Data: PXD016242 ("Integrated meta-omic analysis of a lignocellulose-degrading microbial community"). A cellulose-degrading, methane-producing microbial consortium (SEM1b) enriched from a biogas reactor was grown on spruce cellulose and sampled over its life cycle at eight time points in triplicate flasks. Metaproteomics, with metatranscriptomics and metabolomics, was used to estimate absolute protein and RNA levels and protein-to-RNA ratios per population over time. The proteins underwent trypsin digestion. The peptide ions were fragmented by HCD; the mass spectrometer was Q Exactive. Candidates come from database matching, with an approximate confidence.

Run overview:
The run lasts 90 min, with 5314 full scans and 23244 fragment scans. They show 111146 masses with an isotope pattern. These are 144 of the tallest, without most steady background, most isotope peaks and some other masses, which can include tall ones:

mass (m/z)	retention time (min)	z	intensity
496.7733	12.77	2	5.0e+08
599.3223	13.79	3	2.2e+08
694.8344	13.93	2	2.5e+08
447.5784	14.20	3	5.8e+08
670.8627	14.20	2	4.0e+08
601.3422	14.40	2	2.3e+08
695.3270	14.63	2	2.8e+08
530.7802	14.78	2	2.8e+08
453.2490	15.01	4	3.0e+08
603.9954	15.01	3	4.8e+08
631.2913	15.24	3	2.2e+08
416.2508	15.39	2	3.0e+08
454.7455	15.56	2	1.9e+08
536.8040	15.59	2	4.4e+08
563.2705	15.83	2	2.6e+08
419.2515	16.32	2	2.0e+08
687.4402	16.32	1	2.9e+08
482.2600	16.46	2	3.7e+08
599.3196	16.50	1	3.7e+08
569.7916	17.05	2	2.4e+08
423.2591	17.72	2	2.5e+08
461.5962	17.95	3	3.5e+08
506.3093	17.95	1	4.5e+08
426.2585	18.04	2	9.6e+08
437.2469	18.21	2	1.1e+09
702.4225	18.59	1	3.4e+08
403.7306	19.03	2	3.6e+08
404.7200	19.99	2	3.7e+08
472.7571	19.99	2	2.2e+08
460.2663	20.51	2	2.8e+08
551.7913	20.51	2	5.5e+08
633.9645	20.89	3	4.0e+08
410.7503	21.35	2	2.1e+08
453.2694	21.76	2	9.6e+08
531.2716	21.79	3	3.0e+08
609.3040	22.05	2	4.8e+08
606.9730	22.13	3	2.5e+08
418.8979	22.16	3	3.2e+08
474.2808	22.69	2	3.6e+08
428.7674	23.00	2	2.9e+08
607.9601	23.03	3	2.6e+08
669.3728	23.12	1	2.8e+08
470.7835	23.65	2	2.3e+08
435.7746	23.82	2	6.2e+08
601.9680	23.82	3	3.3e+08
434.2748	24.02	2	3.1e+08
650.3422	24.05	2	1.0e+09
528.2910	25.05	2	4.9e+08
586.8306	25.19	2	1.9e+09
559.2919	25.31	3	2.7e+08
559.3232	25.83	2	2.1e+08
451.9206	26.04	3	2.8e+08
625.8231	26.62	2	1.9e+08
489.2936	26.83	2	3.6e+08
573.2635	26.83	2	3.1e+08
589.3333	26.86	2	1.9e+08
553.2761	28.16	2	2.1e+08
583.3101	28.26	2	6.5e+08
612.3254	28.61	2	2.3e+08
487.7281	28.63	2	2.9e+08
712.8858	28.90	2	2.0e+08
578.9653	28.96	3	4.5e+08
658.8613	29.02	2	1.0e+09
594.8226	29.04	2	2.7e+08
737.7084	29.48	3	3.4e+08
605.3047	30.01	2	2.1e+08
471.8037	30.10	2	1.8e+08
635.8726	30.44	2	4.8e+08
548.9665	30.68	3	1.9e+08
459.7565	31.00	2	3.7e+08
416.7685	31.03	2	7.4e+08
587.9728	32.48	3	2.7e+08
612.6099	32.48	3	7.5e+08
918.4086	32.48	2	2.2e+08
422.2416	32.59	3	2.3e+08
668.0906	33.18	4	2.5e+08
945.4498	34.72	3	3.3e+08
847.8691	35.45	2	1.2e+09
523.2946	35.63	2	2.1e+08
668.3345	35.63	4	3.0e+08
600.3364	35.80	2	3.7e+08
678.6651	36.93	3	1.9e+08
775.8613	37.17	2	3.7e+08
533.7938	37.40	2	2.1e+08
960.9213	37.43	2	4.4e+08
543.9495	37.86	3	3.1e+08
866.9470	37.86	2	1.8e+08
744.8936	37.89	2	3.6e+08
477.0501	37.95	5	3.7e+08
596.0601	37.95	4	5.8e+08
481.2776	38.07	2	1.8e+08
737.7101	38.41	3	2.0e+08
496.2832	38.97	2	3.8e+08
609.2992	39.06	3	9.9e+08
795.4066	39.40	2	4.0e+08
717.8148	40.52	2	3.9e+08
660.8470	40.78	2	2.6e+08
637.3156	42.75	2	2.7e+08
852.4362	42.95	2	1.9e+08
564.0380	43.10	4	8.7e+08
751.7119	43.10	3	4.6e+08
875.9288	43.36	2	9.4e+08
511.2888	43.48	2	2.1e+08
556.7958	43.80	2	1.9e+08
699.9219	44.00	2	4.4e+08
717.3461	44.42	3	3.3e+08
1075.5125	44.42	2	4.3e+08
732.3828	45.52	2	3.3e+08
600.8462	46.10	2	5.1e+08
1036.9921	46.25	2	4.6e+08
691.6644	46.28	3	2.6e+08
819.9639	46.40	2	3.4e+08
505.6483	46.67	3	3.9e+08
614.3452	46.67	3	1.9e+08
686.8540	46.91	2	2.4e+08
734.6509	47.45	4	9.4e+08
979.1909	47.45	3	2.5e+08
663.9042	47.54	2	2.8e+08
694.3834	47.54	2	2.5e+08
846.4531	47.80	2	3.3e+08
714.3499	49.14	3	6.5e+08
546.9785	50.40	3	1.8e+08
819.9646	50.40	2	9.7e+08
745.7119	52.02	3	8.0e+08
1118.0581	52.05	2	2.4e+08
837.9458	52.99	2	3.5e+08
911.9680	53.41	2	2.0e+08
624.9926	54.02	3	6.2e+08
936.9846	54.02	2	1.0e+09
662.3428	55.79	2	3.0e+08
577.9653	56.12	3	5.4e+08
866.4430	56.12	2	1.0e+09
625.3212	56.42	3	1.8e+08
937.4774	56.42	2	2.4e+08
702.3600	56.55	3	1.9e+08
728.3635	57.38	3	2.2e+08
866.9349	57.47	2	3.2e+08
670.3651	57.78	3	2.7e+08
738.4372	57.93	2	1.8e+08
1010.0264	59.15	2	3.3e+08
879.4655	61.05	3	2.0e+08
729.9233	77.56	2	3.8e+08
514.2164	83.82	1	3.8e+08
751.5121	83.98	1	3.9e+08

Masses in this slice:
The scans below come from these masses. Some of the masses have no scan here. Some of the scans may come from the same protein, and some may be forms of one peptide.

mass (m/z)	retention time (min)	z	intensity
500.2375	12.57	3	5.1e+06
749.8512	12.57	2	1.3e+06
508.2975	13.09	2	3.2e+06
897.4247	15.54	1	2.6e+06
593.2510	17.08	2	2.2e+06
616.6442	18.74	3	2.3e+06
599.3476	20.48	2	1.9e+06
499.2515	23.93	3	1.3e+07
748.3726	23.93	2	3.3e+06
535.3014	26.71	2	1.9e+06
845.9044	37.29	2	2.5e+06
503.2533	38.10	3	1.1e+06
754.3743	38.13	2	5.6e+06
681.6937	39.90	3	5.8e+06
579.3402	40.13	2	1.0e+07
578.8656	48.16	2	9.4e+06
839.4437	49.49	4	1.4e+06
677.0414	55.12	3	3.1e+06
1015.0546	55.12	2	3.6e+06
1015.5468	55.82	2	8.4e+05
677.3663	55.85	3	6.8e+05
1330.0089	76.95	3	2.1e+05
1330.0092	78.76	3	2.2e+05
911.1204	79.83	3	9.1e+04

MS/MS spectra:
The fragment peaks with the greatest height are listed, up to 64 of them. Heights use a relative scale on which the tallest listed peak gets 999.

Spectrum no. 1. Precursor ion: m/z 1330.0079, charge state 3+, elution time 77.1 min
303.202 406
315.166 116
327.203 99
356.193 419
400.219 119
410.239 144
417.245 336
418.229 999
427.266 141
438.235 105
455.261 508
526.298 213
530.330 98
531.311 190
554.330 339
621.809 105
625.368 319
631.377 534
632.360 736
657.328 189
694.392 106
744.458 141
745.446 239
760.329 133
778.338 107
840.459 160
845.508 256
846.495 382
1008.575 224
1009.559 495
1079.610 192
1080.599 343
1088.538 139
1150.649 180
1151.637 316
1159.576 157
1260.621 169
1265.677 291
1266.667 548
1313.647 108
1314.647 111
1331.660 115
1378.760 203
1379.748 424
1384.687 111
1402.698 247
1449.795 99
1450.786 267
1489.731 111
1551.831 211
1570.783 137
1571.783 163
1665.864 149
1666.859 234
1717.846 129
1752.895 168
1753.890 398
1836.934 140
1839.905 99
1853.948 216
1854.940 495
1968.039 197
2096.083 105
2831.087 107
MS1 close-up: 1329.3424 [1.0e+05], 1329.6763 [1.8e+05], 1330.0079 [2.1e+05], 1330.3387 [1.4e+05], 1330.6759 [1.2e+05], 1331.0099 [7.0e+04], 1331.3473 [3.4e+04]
Ions assigned:
632.360 b(12)-NH3 2+
1570.783 y(12)
1571.783 y(12) iso1
1968.039 b(18)
Sequences that fit:
1) DRLIGILN[Deamidated]GIDVELYNPATDPHIYVNFTNEWEKK, very low
2) DRLIGILNGIDVELYNPATDPHIYVNFTN[Deamidated]EWEKK, very low
3) DRLIGILNGIDVELYNPATDPHIYVN[Deamidated]FTNEWEKK, very low
4) QIISDFYNFILNAMPSTGADEDAIRELLSGIFRDR, very low

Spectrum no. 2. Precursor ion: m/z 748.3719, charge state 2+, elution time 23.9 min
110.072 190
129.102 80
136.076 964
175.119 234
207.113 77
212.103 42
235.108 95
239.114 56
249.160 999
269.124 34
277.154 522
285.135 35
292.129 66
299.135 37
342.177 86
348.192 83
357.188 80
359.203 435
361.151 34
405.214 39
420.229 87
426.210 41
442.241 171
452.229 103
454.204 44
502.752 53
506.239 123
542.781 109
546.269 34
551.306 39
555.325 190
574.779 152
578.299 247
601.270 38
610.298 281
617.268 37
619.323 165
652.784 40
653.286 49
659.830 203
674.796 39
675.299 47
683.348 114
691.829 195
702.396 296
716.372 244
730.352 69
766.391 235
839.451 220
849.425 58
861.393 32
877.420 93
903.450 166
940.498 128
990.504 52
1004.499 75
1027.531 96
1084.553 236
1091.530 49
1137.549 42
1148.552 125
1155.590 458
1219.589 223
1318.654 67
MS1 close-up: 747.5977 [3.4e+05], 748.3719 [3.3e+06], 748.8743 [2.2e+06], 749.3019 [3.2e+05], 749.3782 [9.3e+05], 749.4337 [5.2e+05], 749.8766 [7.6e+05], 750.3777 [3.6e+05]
Ions assigned:
110.072 H immonium
136.076 Y immonium
175.119 y(1)
207.113 int(YA-CO)
235.108 int(YA)
239.114 int(TH)
249.160 a(2)
277.154 b(2)
285.135 int(HF)
292.129 int(YAG)
342.177 y(3)-NH3
348.192 b(3)
359.203 y(3)
405.214 b(4)
420.229 y(7)-CH4SO 2+
442.241 y(4)-CH4SO
452.229 y(7) 2+
502.752 y(8) 2+
506.239 y(4)
542.781 y(10)-CH4SO 2+
546.269 y(9) 2+
555.325 y(5)-CH4SO
574.779 y(10) 2+
578.299 y(11)-CH4SO 2+
610.298 y(11) 2+
619.323 y(5)
659.830 y(12)-CH4SO 2+
691.829 y(12) 2+
702.396 y(6)-CH4SO
716.372 parent-CH4SO 2+
730.352 b(7)
766.391 y(6)
839.451 y(7)-CH4SO
849.425 a(8)
877.420 b(8)
903.450 y(7)
940.498 y(8)-CH4SO
990.504 b(9)
1004.499 y(8)
1027.531 y(9)-CH4SO
1084.553 y(10)-CH4SO
1091.530 y(9)
1137.549 b(10)
1148.552 y(10)
1155.590 y(11)-CH4SO
1219.589 y(11)
1318.654 y(12)-CH4SO
Sequences that fit:
1) IYAGSTHFLM[Oxidation]PSR, high

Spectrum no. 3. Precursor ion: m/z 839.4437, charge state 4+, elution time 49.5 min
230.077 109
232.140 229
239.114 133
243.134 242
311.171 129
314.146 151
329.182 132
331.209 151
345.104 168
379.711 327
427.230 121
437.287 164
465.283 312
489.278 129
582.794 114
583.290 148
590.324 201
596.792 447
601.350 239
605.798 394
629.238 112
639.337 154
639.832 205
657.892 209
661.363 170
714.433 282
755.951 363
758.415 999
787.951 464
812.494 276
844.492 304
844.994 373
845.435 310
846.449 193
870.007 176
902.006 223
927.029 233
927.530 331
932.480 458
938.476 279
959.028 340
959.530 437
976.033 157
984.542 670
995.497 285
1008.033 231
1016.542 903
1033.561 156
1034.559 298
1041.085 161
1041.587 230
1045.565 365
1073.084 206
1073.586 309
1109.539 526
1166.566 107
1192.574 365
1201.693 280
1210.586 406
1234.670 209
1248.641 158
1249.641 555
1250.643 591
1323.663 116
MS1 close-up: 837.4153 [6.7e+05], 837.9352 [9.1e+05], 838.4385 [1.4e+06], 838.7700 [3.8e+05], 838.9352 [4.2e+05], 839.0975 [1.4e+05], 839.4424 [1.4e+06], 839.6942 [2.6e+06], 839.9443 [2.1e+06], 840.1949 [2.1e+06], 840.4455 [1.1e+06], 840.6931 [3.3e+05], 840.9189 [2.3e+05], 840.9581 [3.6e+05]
Ions assigned: -
Sequences that fit: unknown

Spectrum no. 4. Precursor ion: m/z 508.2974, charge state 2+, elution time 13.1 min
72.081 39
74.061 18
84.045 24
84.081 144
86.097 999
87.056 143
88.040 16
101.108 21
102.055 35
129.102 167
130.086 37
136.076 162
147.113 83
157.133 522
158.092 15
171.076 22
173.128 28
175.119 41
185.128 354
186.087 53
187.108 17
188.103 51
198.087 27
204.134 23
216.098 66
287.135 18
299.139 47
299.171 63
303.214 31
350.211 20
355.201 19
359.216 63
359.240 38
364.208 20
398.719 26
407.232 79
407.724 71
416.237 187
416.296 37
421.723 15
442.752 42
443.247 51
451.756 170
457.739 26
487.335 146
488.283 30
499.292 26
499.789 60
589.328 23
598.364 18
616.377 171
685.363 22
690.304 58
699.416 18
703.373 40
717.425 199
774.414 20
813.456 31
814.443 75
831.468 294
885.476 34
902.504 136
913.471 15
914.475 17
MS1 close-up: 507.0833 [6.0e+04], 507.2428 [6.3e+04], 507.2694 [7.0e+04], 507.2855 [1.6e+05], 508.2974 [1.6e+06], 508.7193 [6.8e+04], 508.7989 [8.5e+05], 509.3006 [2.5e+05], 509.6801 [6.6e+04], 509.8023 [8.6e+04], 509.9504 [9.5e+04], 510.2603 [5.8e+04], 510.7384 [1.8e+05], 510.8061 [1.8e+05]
Ions assigned:
74.061 T immonium
84.045 E-H2O immonium
84.081 K-NH3 immonium
86.097 L/I immonium
87.056 N immonium
101.108 K immonium
102.055 E immonium
129.102 y(1)-H2O
130.086 y(1)-NH3
147.113 y(1)
157.133 a(2)
158.092 int(AN-CO)
185.128 b(2)
186.087 int(AN)
188.103 int(NT-CO)
198.087 int(NT-H2O)
216.098 int(NT)
287.135 int(ANT)
299.171 b(3)
303.214 y(2)
350.211 y(6)-H2O 2+
359.216 y(6) 2+
407.232 y(7)-H2O 2+
407.724 y(7)-NH3 2+
416.237 y(7) 2+
416.296 y(3)
442.752 y(8)-H2O 2+
443.247 y(8)-NH3 2+
451.756 y(8) 2+
487.335 y(4)
499.292 parent-H2O 2+
499.789 parent-NH3 2+
598.364 y(5)-H2O
616.377 y(5)
699.416 y(6)-H2O
717.425 y(6)
813.456 y(7)-H2O
814.443 y(7)-NH3
831.468 y(7)
885.476 y(8)-NH3
902.504 y(8)
Sequences that fit:
1) LANTEALRK, high

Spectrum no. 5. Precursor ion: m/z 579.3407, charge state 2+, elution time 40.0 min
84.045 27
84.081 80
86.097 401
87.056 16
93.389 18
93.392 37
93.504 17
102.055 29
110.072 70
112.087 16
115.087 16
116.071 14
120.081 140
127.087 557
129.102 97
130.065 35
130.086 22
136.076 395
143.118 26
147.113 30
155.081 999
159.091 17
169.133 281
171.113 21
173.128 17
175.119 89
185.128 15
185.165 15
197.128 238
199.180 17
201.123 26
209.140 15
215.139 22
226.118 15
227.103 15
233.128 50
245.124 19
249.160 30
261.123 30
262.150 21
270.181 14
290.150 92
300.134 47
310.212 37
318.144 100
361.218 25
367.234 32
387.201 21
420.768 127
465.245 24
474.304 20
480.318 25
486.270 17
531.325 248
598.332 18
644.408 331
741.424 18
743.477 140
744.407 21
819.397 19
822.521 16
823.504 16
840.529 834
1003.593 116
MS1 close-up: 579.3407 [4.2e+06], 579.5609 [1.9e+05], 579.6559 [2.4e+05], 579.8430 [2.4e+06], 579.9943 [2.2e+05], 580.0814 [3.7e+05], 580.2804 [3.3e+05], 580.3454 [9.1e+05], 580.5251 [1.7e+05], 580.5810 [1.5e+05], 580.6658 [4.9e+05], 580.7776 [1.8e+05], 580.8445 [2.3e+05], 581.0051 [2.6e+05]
Ions assigned:
86.097 L/I immonium
112.087 R-NH3 immonium
127.087 a(2)
136.076 Y immonium
143.118 int(IG-CO)
155.081 b(2)
169.133 int(PV-CO)
171.113 int(IG)
175.119 y(1)
197.128 int(PV)
233.128 int(PY-CO)
245.124 y(2)-NH3
261.123 int(PY)
262.150 y(2)
270.181 int(VIG)
290.150 a(3)
300.134 b(3)-H2O
310.212 int(PVI)
318.144 b(3)
361.218 y(3)
367.234 int(PVIG)
420.768 y(8) 2+
474.304 y(4)
480.318 int(PVIGL)
531.325 y(5)
644.408 y(6)
743.477 y(7)
822.521 y(8)-H2O
823.504 y(8)-NH3
840.529 y(8)
1003.593 y(9)
Sequences that fit:
1) GPYPVIGLVSR, high

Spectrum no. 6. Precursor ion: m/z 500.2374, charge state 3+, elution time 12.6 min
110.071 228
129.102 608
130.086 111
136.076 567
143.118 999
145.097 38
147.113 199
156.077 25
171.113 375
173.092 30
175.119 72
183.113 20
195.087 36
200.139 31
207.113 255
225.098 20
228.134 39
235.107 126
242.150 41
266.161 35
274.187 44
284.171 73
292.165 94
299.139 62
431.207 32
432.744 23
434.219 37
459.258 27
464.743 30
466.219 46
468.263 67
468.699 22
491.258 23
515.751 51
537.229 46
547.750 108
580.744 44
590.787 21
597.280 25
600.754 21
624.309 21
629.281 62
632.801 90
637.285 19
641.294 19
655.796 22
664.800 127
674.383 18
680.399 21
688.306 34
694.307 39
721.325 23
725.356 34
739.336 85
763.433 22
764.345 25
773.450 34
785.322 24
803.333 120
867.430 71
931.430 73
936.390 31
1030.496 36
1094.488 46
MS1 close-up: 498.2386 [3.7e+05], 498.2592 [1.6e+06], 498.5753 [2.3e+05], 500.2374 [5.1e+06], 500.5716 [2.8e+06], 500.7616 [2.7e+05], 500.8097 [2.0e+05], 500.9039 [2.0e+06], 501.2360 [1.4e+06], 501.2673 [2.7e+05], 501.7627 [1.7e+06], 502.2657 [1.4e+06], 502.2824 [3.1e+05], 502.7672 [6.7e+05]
Ions assigned:
110.071 H immonium
129.102 y(1)-H2O
130.086 y(1)-NH3
136.076 Y immonium
143.118 a(2)
147.113 y(1)
171.113 b(2)
207.113 int(AY-CO)
235.107 int(AY)
242.150 b(3)
266.161 y(2)-H2O
284.171 y(2)
292.165 int(YK)
431.207 y(3)
434.219 y(7)-CH4SO 2+
466.219 y(7) 2+
515.751 y(8)-CH4SO 2+
547.750 y(8) 2+
597.280 y(9)-CH4SO 2+
624.309 y(5)-CH4SO
629.281 y(9) 2+
632.801 y(10)-CH4SO 2+
655.796 y(10)-H2O 2+
664.800 y(10) 2+
688.306 y(5)
739.336 y(6)-CH4SO
785.322 y(6)-H2O
803.333 y(6)
867.430 y(7)-CH4SO
931.430 y(7)
1030.496 y(8)-CH4SO
1094.488 y(8)
Sequences that fit:
1) AVAYYKDEQM[Oxidation]HK, high

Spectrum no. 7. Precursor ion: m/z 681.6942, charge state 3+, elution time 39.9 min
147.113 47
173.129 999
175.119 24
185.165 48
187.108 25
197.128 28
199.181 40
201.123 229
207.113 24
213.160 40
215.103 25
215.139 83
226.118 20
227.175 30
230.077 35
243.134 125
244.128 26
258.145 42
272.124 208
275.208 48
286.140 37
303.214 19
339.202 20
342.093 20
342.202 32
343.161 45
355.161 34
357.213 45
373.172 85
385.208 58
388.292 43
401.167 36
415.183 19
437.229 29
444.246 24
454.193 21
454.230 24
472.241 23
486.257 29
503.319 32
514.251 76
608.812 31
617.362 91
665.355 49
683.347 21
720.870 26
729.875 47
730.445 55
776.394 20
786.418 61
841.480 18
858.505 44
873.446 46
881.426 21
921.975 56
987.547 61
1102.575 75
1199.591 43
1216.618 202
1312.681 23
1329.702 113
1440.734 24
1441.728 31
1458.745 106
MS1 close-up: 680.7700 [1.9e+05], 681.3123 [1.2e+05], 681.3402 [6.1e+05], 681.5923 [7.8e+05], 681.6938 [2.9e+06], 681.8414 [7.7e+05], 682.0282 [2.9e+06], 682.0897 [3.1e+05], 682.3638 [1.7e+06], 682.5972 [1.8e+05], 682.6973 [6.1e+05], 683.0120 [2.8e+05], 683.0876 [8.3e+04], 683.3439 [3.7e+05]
Ions assigned: -
Sequences that fit: no peptide assigned

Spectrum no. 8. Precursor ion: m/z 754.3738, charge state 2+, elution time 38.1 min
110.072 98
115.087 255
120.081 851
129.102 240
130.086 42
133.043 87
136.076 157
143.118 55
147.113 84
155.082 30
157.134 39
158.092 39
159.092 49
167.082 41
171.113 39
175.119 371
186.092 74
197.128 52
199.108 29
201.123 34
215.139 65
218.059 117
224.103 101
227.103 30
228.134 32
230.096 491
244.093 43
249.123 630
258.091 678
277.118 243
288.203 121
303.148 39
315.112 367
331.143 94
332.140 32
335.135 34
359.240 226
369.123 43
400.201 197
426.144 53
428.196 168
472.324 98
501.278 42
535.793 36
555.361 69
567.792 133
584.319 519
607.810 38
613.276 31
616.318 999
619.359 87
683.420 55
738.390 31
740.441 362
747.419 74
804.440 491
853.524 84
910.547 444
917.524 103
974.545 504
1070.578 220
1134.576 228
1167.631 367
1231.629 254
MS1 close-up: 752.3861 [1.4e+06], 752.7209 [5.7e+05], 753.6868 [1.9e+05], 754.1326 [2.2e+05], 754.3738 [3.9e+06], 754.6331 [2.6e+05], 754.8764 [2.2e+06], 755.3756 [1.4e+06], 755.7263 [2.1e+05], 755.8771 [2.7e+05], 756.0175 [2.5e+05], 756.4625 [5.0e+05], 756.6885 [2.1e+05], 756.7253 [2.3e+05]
Ions assigned:
120.081 F immonium
133.043 C(cam) immonium
143.118 int(GL-CO)
158.092 y(1)-NH3
171.113 int(GL)
175.119 y(1)
199.108 int(EP-CO)
218.059 int(C[Carbamidomethyl]G)
227.103 int(EP)
228.134 int(GLG)
230.096 int(PC[Carbamidomethyl]-CO)
249.123 a(2)
258.091 int(PC[Carbamidomethyl])
277.118 b(2)
288.203 y(2)
315.112 int(PC[Carbamidomethyl]G)
331.143 int(C[Carbamidomethyl]GL)
359.240 y(3)
428.196 int(PC[Carbamidomethyl]GL)
472.324 y(4)
535.793 y(10)-CH4SO 2+
555.361 y(5)-CH4SO
567.792 y(10) 2+
584.319 y(11)-CH4SO 2+
607.810 y(11)-NH3 2+
613.276 int(PC[Carbamidomethyl]GLGQ)
616.318 y(11) 2+
619.359 y(5)
683.420 y(6)-CH4SO
740.441 y(7)-CH4SO
747.419 y(6)
804.440 y(7)
853.524 y(8)-CH4SO
910.547 y(9)-CH4SO
917.524 y(8)
974.545 y(9)
1070.578 y(10)-CH4SO
1134.576 y(10)
1167.631 y(11)-CH4SO
1231.629 y(11)
Sequences that fit:
1) FEPC[Carbamidomethyl]GLGQM[Oxidation]IALR, high

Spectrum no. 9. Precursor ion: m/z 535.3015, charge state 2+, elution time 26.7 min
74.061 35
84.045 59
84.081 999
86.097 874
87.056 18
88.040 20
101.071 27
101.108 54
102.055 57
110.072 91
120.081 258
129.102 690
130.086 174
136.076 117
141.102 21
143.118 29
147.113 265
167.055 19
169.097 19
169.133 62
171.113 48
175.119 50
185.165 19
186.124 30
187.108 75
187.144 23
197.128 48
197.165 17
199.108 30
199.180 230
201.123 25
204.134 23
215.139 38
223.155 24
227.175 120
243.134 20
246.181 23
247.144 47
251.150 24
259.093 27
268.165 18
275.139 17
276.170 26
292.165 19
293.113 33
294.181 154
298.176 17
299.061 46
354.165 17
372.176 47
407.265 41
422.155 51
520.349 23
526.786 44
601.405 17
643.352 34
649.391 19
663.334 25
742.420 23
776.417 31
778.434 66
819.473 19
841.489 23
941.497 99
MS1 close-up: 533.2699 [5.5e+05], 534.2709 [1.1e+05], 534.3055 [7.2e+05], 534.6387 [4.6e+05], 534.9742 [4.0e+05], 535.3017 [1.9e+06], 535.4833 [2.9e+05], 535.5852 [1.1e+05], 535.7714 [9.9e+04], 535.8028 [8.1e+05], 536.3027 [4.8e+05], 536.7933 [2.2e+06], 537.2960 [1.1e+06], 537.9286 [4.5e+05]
Ions assigned:
84.045 E-H2O immonium
84.081 K-NH3 immonium
86.097 L/I immonium
101.108 a(1)
102.055 E immonium
120.081 F immonium
129.102 y(1)-H2O
130.086 y(1)-NH3
136.076 Y immonium
147.113 y(1)
275.139 b(2)-NH3
276.170 y(2)-H2O
292.165 b(2)
294.181 y(2)
354.165 int(EEL-H2O)
372.176 int(EEL)
407.265 y(3)
422.155 int(YEE)
520.349 y(4)
526.786 parent-NH3 2+
649.391 y(5)
663.334 b(5)
776.417 b(6)
778.434 y(6)
941.497 y(7)
Sequences that fit:
1) KYEELLFK, high

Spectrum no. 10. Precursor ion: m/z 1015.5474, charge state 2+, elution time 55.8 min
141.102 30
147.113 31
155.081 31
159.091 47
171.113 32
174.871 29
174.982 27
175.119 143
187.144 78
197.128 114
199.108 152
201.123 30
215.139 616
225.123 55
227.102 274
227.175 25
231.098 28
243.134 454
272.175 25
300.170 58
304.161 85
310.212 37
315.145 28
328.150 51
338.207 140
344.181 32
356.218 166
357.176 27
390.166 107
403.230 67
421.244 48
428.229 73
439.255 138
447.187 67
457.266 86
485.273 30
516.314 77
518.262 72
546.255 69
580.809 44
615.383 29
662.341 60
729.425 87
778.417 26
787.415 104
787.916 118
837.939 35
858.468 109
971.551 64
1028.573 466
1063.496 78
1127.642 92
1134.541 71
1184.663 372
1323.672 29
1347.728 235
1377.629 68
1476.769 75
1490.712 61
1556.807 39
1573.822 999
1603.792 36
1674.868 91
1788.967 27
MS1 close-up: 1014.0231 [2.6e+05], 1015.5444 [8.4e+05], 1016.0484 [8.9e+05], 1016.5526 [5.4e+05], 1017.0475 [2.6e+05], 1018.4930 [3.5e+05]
Ions assigned:
171.113 int(GL)
175.119 y(1)
199.108 int(TP)
215.139 a(2)
225.123 b(2)-H2O
227.102 int(PE)
227.175 int(IL)
243.134 b(2)
304.161 y(2)
328.150 int(TPE)
338.207 b(3)-H2O
356.218 b(3)
357.176 int(LEN)
390.166 int(PEY)
403.230 y(3)
439.255 b(4)-H2O
447.187 int(PEYG)
457.266 b(4)
516.314 y(4)
546.255 int(PEYGV)
615.383 y(5)
729.425 y(6)
787.415 y(14) 2+
787.916 y(14) 2+ iso1
837.939 y(15) 2+
858.468 y(7)
971.551 y(8)
1028.573 y(9)
1127.642 y(10)
1184.663 y(11)
1347.728 y(12)
1476.769 y(13)
1556.807 y(14)-NH3
1573.822 y(14)
1674.868 y(15)
Sequences that fit:
1) EILTPEYGVGLENVLVQ[Deamidated]R, high

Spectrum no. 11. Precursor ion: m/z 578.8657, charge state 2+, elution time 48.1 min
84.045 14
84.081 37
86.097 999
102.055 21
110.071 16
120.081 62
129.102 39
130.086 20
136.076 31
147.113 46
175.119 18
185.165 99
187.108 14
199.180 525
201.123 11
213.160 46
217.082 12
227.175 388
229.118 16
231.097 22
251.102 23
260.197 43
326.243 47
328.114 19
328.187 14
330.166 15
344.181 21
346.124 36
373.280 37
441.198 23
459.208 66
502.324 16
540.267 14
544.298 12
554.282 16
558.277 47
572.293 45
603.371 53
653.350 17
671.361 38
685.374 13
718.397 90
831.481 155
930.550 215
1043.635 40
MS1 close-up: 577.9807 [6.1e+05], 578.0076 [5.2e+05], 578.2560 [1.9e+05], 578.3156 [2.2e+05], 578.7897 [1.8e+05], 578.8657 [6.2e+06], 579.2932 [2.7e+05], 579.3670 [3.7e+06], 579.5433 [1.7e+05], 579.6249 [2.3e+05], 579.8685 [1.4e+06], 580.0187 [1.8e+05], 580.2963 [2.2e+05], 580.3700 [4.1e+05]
Ions assigned:
84.045 E-H2O immonium
84.081 K-NH3 immonium
86.097 L/I immonium
102.055 E immonium
129.102 y(1)-H2O
130.086 y(1)-NH3
147.113 y(1)
185.165 int(LV-CO)
199.180 a(2)
201.123 int(LD-CO)
213.160 int(LV)
217.082 int(DT)
227.175 b(2)
229.118 int(LD)
231.097 int(TE)
260.197 y(2)
326.243 b(3)
328.114 int(DTE-H2O)
328.187 int(VLD)
330.166 int(LDT)
344.181 int(TEI)
346.124 int(DTE)
373.280 y(3)
459.208 int(LDTE)
502.324 y(4)
603.371 y(5)
718.397 y(6)
831.481 y(7)
930.550 y(8)
1043.635 y(9)
Sequences that fit:
1) ILVLDTEILK, high

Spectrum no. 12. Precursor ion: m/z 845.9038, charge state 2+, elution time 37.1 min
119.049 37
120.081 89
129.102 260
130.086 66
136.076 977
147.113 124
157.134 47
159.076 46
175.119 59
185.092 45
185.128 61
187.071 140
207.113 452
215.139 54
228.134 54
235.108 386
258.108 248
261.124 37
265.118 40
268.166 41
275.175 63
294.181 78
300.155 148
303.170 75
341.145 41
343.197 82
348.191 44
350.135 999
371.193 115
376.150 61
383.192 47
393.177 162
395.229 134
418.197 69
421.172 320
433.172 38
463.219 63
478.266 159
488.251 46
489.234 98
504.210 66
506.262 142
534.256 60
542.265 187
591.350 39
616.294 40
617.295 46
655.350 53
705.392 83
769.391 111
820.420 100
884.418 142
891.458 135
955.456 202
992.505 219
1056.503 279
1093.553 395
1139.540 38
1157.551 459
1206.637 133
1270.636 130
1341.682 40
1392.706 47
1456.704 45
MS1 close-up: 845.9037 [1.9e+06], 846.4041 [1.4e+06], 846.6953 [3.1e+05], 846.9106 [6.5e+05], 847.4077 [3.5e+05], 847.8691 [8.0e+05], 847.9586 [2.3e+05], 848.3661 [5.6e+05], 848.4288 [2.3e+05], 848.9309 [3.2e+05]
Ions assigned: -
Sequences that fit: no peptide assigned

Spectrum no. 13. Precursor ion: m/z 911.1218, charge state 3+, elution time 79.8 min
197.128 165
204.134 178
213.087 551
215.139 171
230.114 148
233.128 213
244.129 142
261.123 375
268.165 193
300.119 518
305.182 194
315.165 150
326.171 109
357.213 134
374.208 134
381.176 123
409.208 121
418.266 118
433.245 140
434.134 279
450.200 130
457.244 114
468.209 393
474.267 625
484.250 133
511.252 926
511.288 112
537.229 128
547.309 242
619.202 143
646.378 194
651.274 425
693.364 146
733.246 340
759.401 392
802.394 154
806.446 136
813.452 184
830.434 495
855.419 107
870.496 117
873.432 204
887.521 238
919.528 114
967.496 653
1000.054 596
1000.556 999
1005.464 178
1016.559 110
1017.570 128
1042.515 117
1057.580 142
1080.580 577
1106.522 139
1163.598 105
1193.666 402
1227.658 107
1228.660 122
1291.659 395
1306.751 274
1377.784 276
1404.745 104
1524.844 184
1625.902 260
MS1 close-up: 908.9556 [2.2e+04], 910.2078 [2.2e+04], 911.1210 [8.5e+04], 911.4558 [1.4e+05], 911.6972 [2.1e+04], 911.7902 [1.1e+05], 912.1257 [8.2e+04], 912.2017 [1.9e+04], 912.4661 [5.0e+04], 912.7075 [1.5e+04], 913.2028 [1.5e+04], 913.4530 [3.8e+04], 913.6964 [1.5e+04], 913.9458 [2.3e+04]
Ions assigned: -
Sequences that fit: none found

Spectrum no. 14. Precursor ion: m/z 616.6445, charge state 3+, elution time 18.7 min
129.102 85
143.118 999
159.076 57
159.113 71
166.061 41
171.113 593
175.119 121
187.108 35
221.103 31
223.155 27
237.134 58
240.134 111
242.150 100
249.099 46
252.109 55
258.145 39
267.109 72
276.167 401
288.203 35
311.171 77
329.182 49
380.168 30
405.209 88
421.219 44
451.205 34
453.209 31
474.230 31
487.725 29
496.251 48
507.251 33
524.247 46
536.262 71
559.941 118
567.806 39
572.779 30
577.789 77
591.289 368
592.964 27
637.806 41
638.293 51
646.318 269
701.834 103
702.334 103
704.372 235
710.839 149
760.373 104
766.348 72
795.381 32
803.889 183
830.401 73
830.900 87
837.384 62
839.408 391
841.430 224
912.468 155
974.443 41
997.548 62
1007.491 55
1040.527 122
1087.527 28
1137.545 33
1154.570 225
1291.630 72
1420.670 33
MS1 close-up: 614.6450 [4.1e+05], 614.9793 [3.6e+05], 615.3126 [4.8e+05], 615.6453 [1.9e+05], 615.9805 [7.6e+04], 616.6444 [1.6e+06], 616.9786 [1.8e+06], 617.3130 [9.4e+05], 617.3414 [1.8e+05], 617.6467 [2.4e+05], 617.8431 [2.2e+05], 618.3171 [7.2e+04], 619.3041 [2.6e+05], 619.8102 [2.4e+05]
Ions assigned: -
Sequences that fit: unassigned

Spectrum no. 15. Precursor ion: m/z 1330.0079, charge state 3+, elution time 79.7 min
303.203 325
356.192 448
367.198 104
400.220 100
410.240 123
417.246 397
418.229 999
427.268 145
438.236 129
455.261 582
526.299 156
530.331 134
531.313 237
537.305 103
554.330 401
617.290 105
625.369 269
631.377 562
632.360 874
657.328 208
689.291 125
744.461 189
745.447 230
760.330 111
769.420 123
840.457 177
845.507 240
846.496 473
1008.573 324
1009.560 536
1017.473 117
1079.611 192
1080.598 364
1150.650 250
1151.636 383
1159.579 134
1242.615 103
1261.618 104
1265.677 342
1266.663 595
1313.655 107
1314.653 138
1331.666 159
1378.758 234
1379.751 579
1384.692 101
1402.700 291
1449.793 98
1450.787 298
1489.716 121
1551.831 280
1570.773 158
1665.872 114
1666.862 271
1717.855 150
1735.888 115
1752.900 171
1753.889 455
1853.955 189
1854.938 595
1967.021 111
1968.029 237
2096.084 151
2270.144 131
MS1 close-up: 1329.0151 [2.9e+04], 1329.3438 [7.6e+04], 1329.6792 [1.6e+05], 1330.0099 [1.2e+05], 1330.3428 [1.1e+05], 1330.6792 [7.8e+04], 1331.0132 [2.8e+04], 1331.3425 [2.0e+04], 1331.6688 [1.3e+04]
Ions assigned:
537.305 b(5)-H2O
632.360 b(12)-NH3 2+
1570.773 y(12)
1968.029 b(18)
Sequences that fit:
1) DRLIGILN[Deamidated]GIDVELYNPATDPHIYVNFTNEWEKK, very low
2) DRLIGILNGIDVELYNPATDPHIYVNFTN[Deamidated]EWEKK, very low
3) DRLIGILNGIDVELYNPATDPHIYVN[Deamidated]FTNEWEKK, very low
4) DRLIGILNGIDVELYNPATDPHIYVNFTNEWEKK as its M+1 isotope, very low
The extra dalton could be deamidation or an isotope peak.

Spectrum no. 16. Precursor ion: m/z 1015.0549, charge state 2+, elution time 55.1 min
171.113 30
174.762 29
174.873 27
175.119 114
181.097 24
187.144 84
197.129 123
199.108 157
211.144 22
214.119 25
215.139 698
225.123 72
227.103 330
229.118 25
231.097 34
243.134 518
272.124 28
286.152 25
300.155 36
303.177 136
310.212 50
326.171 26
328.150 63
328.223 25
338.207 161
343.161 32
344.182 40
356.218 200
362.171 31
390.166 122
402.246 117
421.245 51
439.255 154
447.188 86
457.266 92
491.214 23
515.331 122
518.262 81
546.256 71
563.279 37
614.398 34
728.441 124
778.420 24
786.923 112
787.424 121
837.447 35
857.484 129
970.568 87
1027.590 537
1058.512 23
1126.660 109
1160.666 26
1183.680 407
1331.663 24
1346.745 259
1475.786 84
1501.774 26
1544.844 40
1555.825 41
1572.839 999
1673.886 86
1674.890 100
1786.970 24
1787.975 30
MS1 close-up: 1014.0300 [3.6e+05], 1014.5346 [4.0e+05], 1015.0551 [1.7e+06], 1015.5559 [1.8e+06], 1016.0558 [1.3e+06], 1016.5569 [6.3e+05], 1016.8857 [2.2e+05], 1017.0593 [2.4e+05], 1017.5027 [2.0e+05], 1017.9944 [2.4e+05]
Relative to scan 10, this peptide measures about 0.99 Da lighter. Shared peaks include that scan's b(2), b(3), b(4) and y(1). Shifted by that mass: scan 10's y(2) to 303.177, y(3) to 402.246, y(4) to 515.331, y(5) to 614.398, y(6) to 728.441.
Ions assigned:
171.113 int(GL)
175.119 y(1)
181.097 int(TP-H2O)
199.108 int(TP)
214.119 int(NV)
215.139 a(2)
225.123 b(2)-H2O
227.103 int(PE)
243.134 b(2)
286.152 y(2)-NH3
300.155 int(GLE)
303.177 y(2)
328.150 int(TPE)
328.223 a(3)
338.207 b(3)-H2O
343.161 int(ENV)
356.218 b(3)
390.166 int(PEY)
402.246 y(3)
439.255 b(4)-H2O
447.188 int(PEYG)
457.266 b(4)
491.214 int(TPEY)
515.331 y(4)
546.256 int(PEYGV)
614.398 y(5)
728.441 y(6)
786.923 y(14) 2+
787.424 y(14) 2+ iso1
837.447 y(15) 2+
857.484 y(7)
970.568 y(8)
1027.590 y(9)
1126.660 y(10)
1183.680 y(11)
1346.745 y(12)
1475.786 y(13)
1555.825 y(14)-NH3
1572.839 y(14)
1673.886 y(15)
1674.890 y(15) iso1
1786.970 y(16)
1787.975 y(16) iso1
Sequences that fit:
1) EILTPEYGVGLENVLVQR, high

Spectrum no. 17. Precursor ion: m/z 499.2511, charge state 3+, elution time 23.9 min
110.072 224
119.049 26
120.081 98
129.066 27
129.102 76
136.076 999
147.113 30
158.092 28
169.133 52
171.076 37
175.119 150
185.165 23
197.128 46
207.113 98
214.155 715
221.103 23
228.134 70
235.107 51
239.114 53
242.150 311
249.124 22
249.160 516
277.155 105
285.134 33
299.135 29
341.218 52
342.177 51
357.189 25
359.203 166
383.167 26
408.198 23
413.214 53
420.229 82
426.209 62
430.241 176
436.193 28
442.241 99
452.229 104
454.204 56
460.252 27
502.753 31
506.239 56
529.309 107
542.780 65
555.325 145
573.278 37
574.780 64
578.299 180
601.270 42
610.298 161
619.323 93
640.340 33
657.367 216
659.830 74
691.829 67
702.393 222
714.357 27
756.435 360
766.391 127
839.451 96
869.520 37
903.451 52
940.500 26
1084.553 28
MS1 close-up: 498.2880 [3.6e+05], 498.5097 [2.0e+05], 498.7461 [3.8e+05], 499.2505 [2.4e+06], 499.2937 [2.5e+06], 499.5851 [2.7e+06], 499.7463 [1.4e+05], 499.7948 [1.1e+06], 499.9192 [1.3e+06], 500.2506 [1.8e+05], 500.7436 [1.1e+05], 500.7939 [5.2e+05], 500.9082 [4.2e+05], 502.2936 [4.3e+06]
Same neutral mass as scan 2, in a different charge state and at about the same time. The peaks in common include scan 2's y(5), y(6), y(7), y(7) 2+, y(8) 2+, y(10) 2+, y(11) 2+ and y(12) 2+.
Ions assigned:
110.072 H immonium
120.081 F immonium
129.066 int(AG)
136.076 Y immonium
158.092 y(1)-NH3
175.119 y(1)
207.113 int(YA-CO)
221.103 int(TH-H2O)
235.107 int(YA)
239.114 int(TH)
249.160 a(2)
277.155 b(2)
285.134 int(HF)
342.177 y(3)-NH3
359.203 y(3)
383.167 int(GSTH)
408.198 int(FLM[Oxidation])
420.229 y(7)-CH4SO 2+
442.241 y(4)-CH4SO
452.229 y(7) 2+
502.753 y(8) 2+
506.239 y(4)
542.780 y(10)-CH4SO 2+
555.325 y(5)-CH4SO
574.780 y(10) 2+
578.299 y(11)-CH4SO 2+
610.298 y(11) 2+
619.323 y(5)
659.830 y(12)-CH4SO 2+
691.829 y(12) 2+
702.393 y(6)-CH4SO
766.391 y(6)
839.451 y(7)-CH4SO
903.451 y(7)
940.500 y(8)-CH4SO
1084.553 y(10)-CH4SO
Sequences that fit:
1) IYAGSTHFLM[Oxidation]PSR, high

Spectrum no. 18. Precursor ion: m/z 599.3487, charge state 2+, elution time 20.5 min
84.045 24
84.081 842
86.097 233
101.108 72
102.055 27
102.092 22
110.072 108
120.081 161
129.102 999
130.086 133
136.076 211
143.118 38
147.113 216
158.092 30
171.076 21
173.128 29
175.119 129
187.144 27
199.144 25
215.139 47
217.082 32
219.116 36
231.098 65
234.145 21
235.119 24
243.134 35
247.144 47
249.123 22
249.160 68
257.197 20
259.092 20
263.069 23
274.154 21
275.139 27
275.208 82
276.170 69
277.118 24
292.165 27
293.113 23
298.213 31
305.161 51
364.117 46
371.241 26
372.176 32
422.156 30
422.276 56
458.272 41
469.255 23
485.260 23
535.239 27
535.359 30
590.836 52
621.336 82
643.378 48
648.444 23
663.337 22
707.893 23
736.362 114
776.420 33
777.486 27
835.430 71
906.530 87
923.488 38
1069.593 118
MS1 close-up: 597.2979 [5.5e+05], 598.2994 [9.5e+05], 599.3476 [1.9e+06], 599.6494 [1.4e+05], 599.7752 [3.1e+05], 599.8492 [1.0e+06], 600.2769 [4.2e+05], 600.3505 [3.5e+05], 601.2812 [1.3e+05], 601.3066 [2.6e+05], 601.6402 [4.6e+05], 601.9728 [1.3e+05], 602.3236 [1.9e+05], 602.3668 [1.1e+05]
Against scan 9, this peptide measures about 128.09 Da heavier. The peaks in common include scan 9's b(2), b(5), b(6) and y(1). Moved by the same mass: that scan's y(2) to 422.276 (y(3) here), y(3) to 535.359 (y(4) here), y(4) to 648.444 (y(5) here), y(5) to 777.486 (y(6) here), y(6) to 906.530 (y(7) here).
Ions assigned:
84.045 E-H2O immonium
84.081 K-NH3 immonium
86.097 L/I immonium
101.108 a(1)
102.055 E immonium
120.081 F immonium
129.102 y(1)-H2O
130.086 y(1)-NH3
136.076 Y immonium
147.113 y(1)
257.197 y(2)-H2O
274.154 b(2)-H2O
275.139 b(2)-NH3
275.208 y(2)
292.165 b(2)
372.176 int(EEL)
422.156 int(YEE)
422.276 y(3)
485.260 int(EELL)
535.239 int(YEEL)
535.359 y(4)
590.836 parent-NH3 2+
648.444 y(5)
663.337 b(5)
776.420 b(6)
777.486 y(6)
906.530 y(7)
923.488 b(7)
1069.593 y(8)
Sequences that fit:
1) KYEELLFKK, high

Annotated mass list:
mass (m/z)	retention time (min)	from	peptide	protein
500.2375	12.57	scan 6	AVAYYKDEQM[Oxidation]HK	glgA
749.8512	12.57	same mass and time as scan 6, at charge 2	AVAYYKDEQM[Oxidation]HK	glgA
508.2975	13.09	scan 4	LANTEALRK	glgA
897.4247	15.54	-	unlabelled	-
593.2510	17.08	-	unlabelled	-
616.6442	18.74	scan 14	unlabelled	-
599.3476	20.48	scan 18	KYEELLFKK	glgA
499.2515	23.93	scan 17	IYAGSTHFLM[Oxidation]PSR	glgA
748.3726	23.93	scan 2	IYAGSTHFLM[Oxidation]PSR	glgA
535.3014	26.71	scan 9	KYEELLFK	glgA
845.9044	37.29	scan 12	unlabelled	-
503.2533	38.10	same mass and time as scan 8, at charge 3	FEPC[Carbamidomethyl]GLGQM[Oxidation]IALR	glgA
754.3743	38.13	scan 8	FEPC[Carbamidomethyl]GLGQM[Oxidation]IALR	glgA
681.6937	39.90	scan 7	unlabelled	-
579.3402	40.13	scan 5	GPYPVIGLVSR	glgA
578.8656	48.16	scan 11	ILVLDTEILK	egsA1
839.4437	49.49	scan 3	unlabelled	-
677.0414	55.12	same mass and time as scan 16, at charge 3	EILTPEYGVGLENVLVQR	glgA
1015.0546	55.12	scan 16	EILTPEYGVGLENVLVQR	glgA
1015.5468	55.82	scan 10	EILTPEYGVGLENVLVQ[Deamidated]R	glgA
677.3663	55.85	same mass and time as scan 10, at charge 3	EILTPEYGVGLENVLVQ[Deamidated]R	glgA
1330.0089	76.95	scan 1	DRLIGILN[Deamidated]GIDVELYNPATDPHIYVNFTNEWEKK (only a guess)	glgA, if the peptide is right
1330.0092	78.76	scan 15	DRLIGILN[Deamidated]GIDVELYNPATDPHIYVNFTNEWEKK (only a guess)	glgA, if the peptide is right
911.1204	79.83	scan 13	unlabelled	-

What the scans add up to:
- Scans 2, 4, 5, 6, 8, 9, 10, 16, 17 and 18: 8 peptides of Glycogen synthase (glgA, B5YA13, Coprothermobacter proteolyticus). These scans cover residues 214-231, 267-275, 282-292, 325-333, 355-380 and 426-437 of its 467 residues. Scans 1 and 15 may belong here too.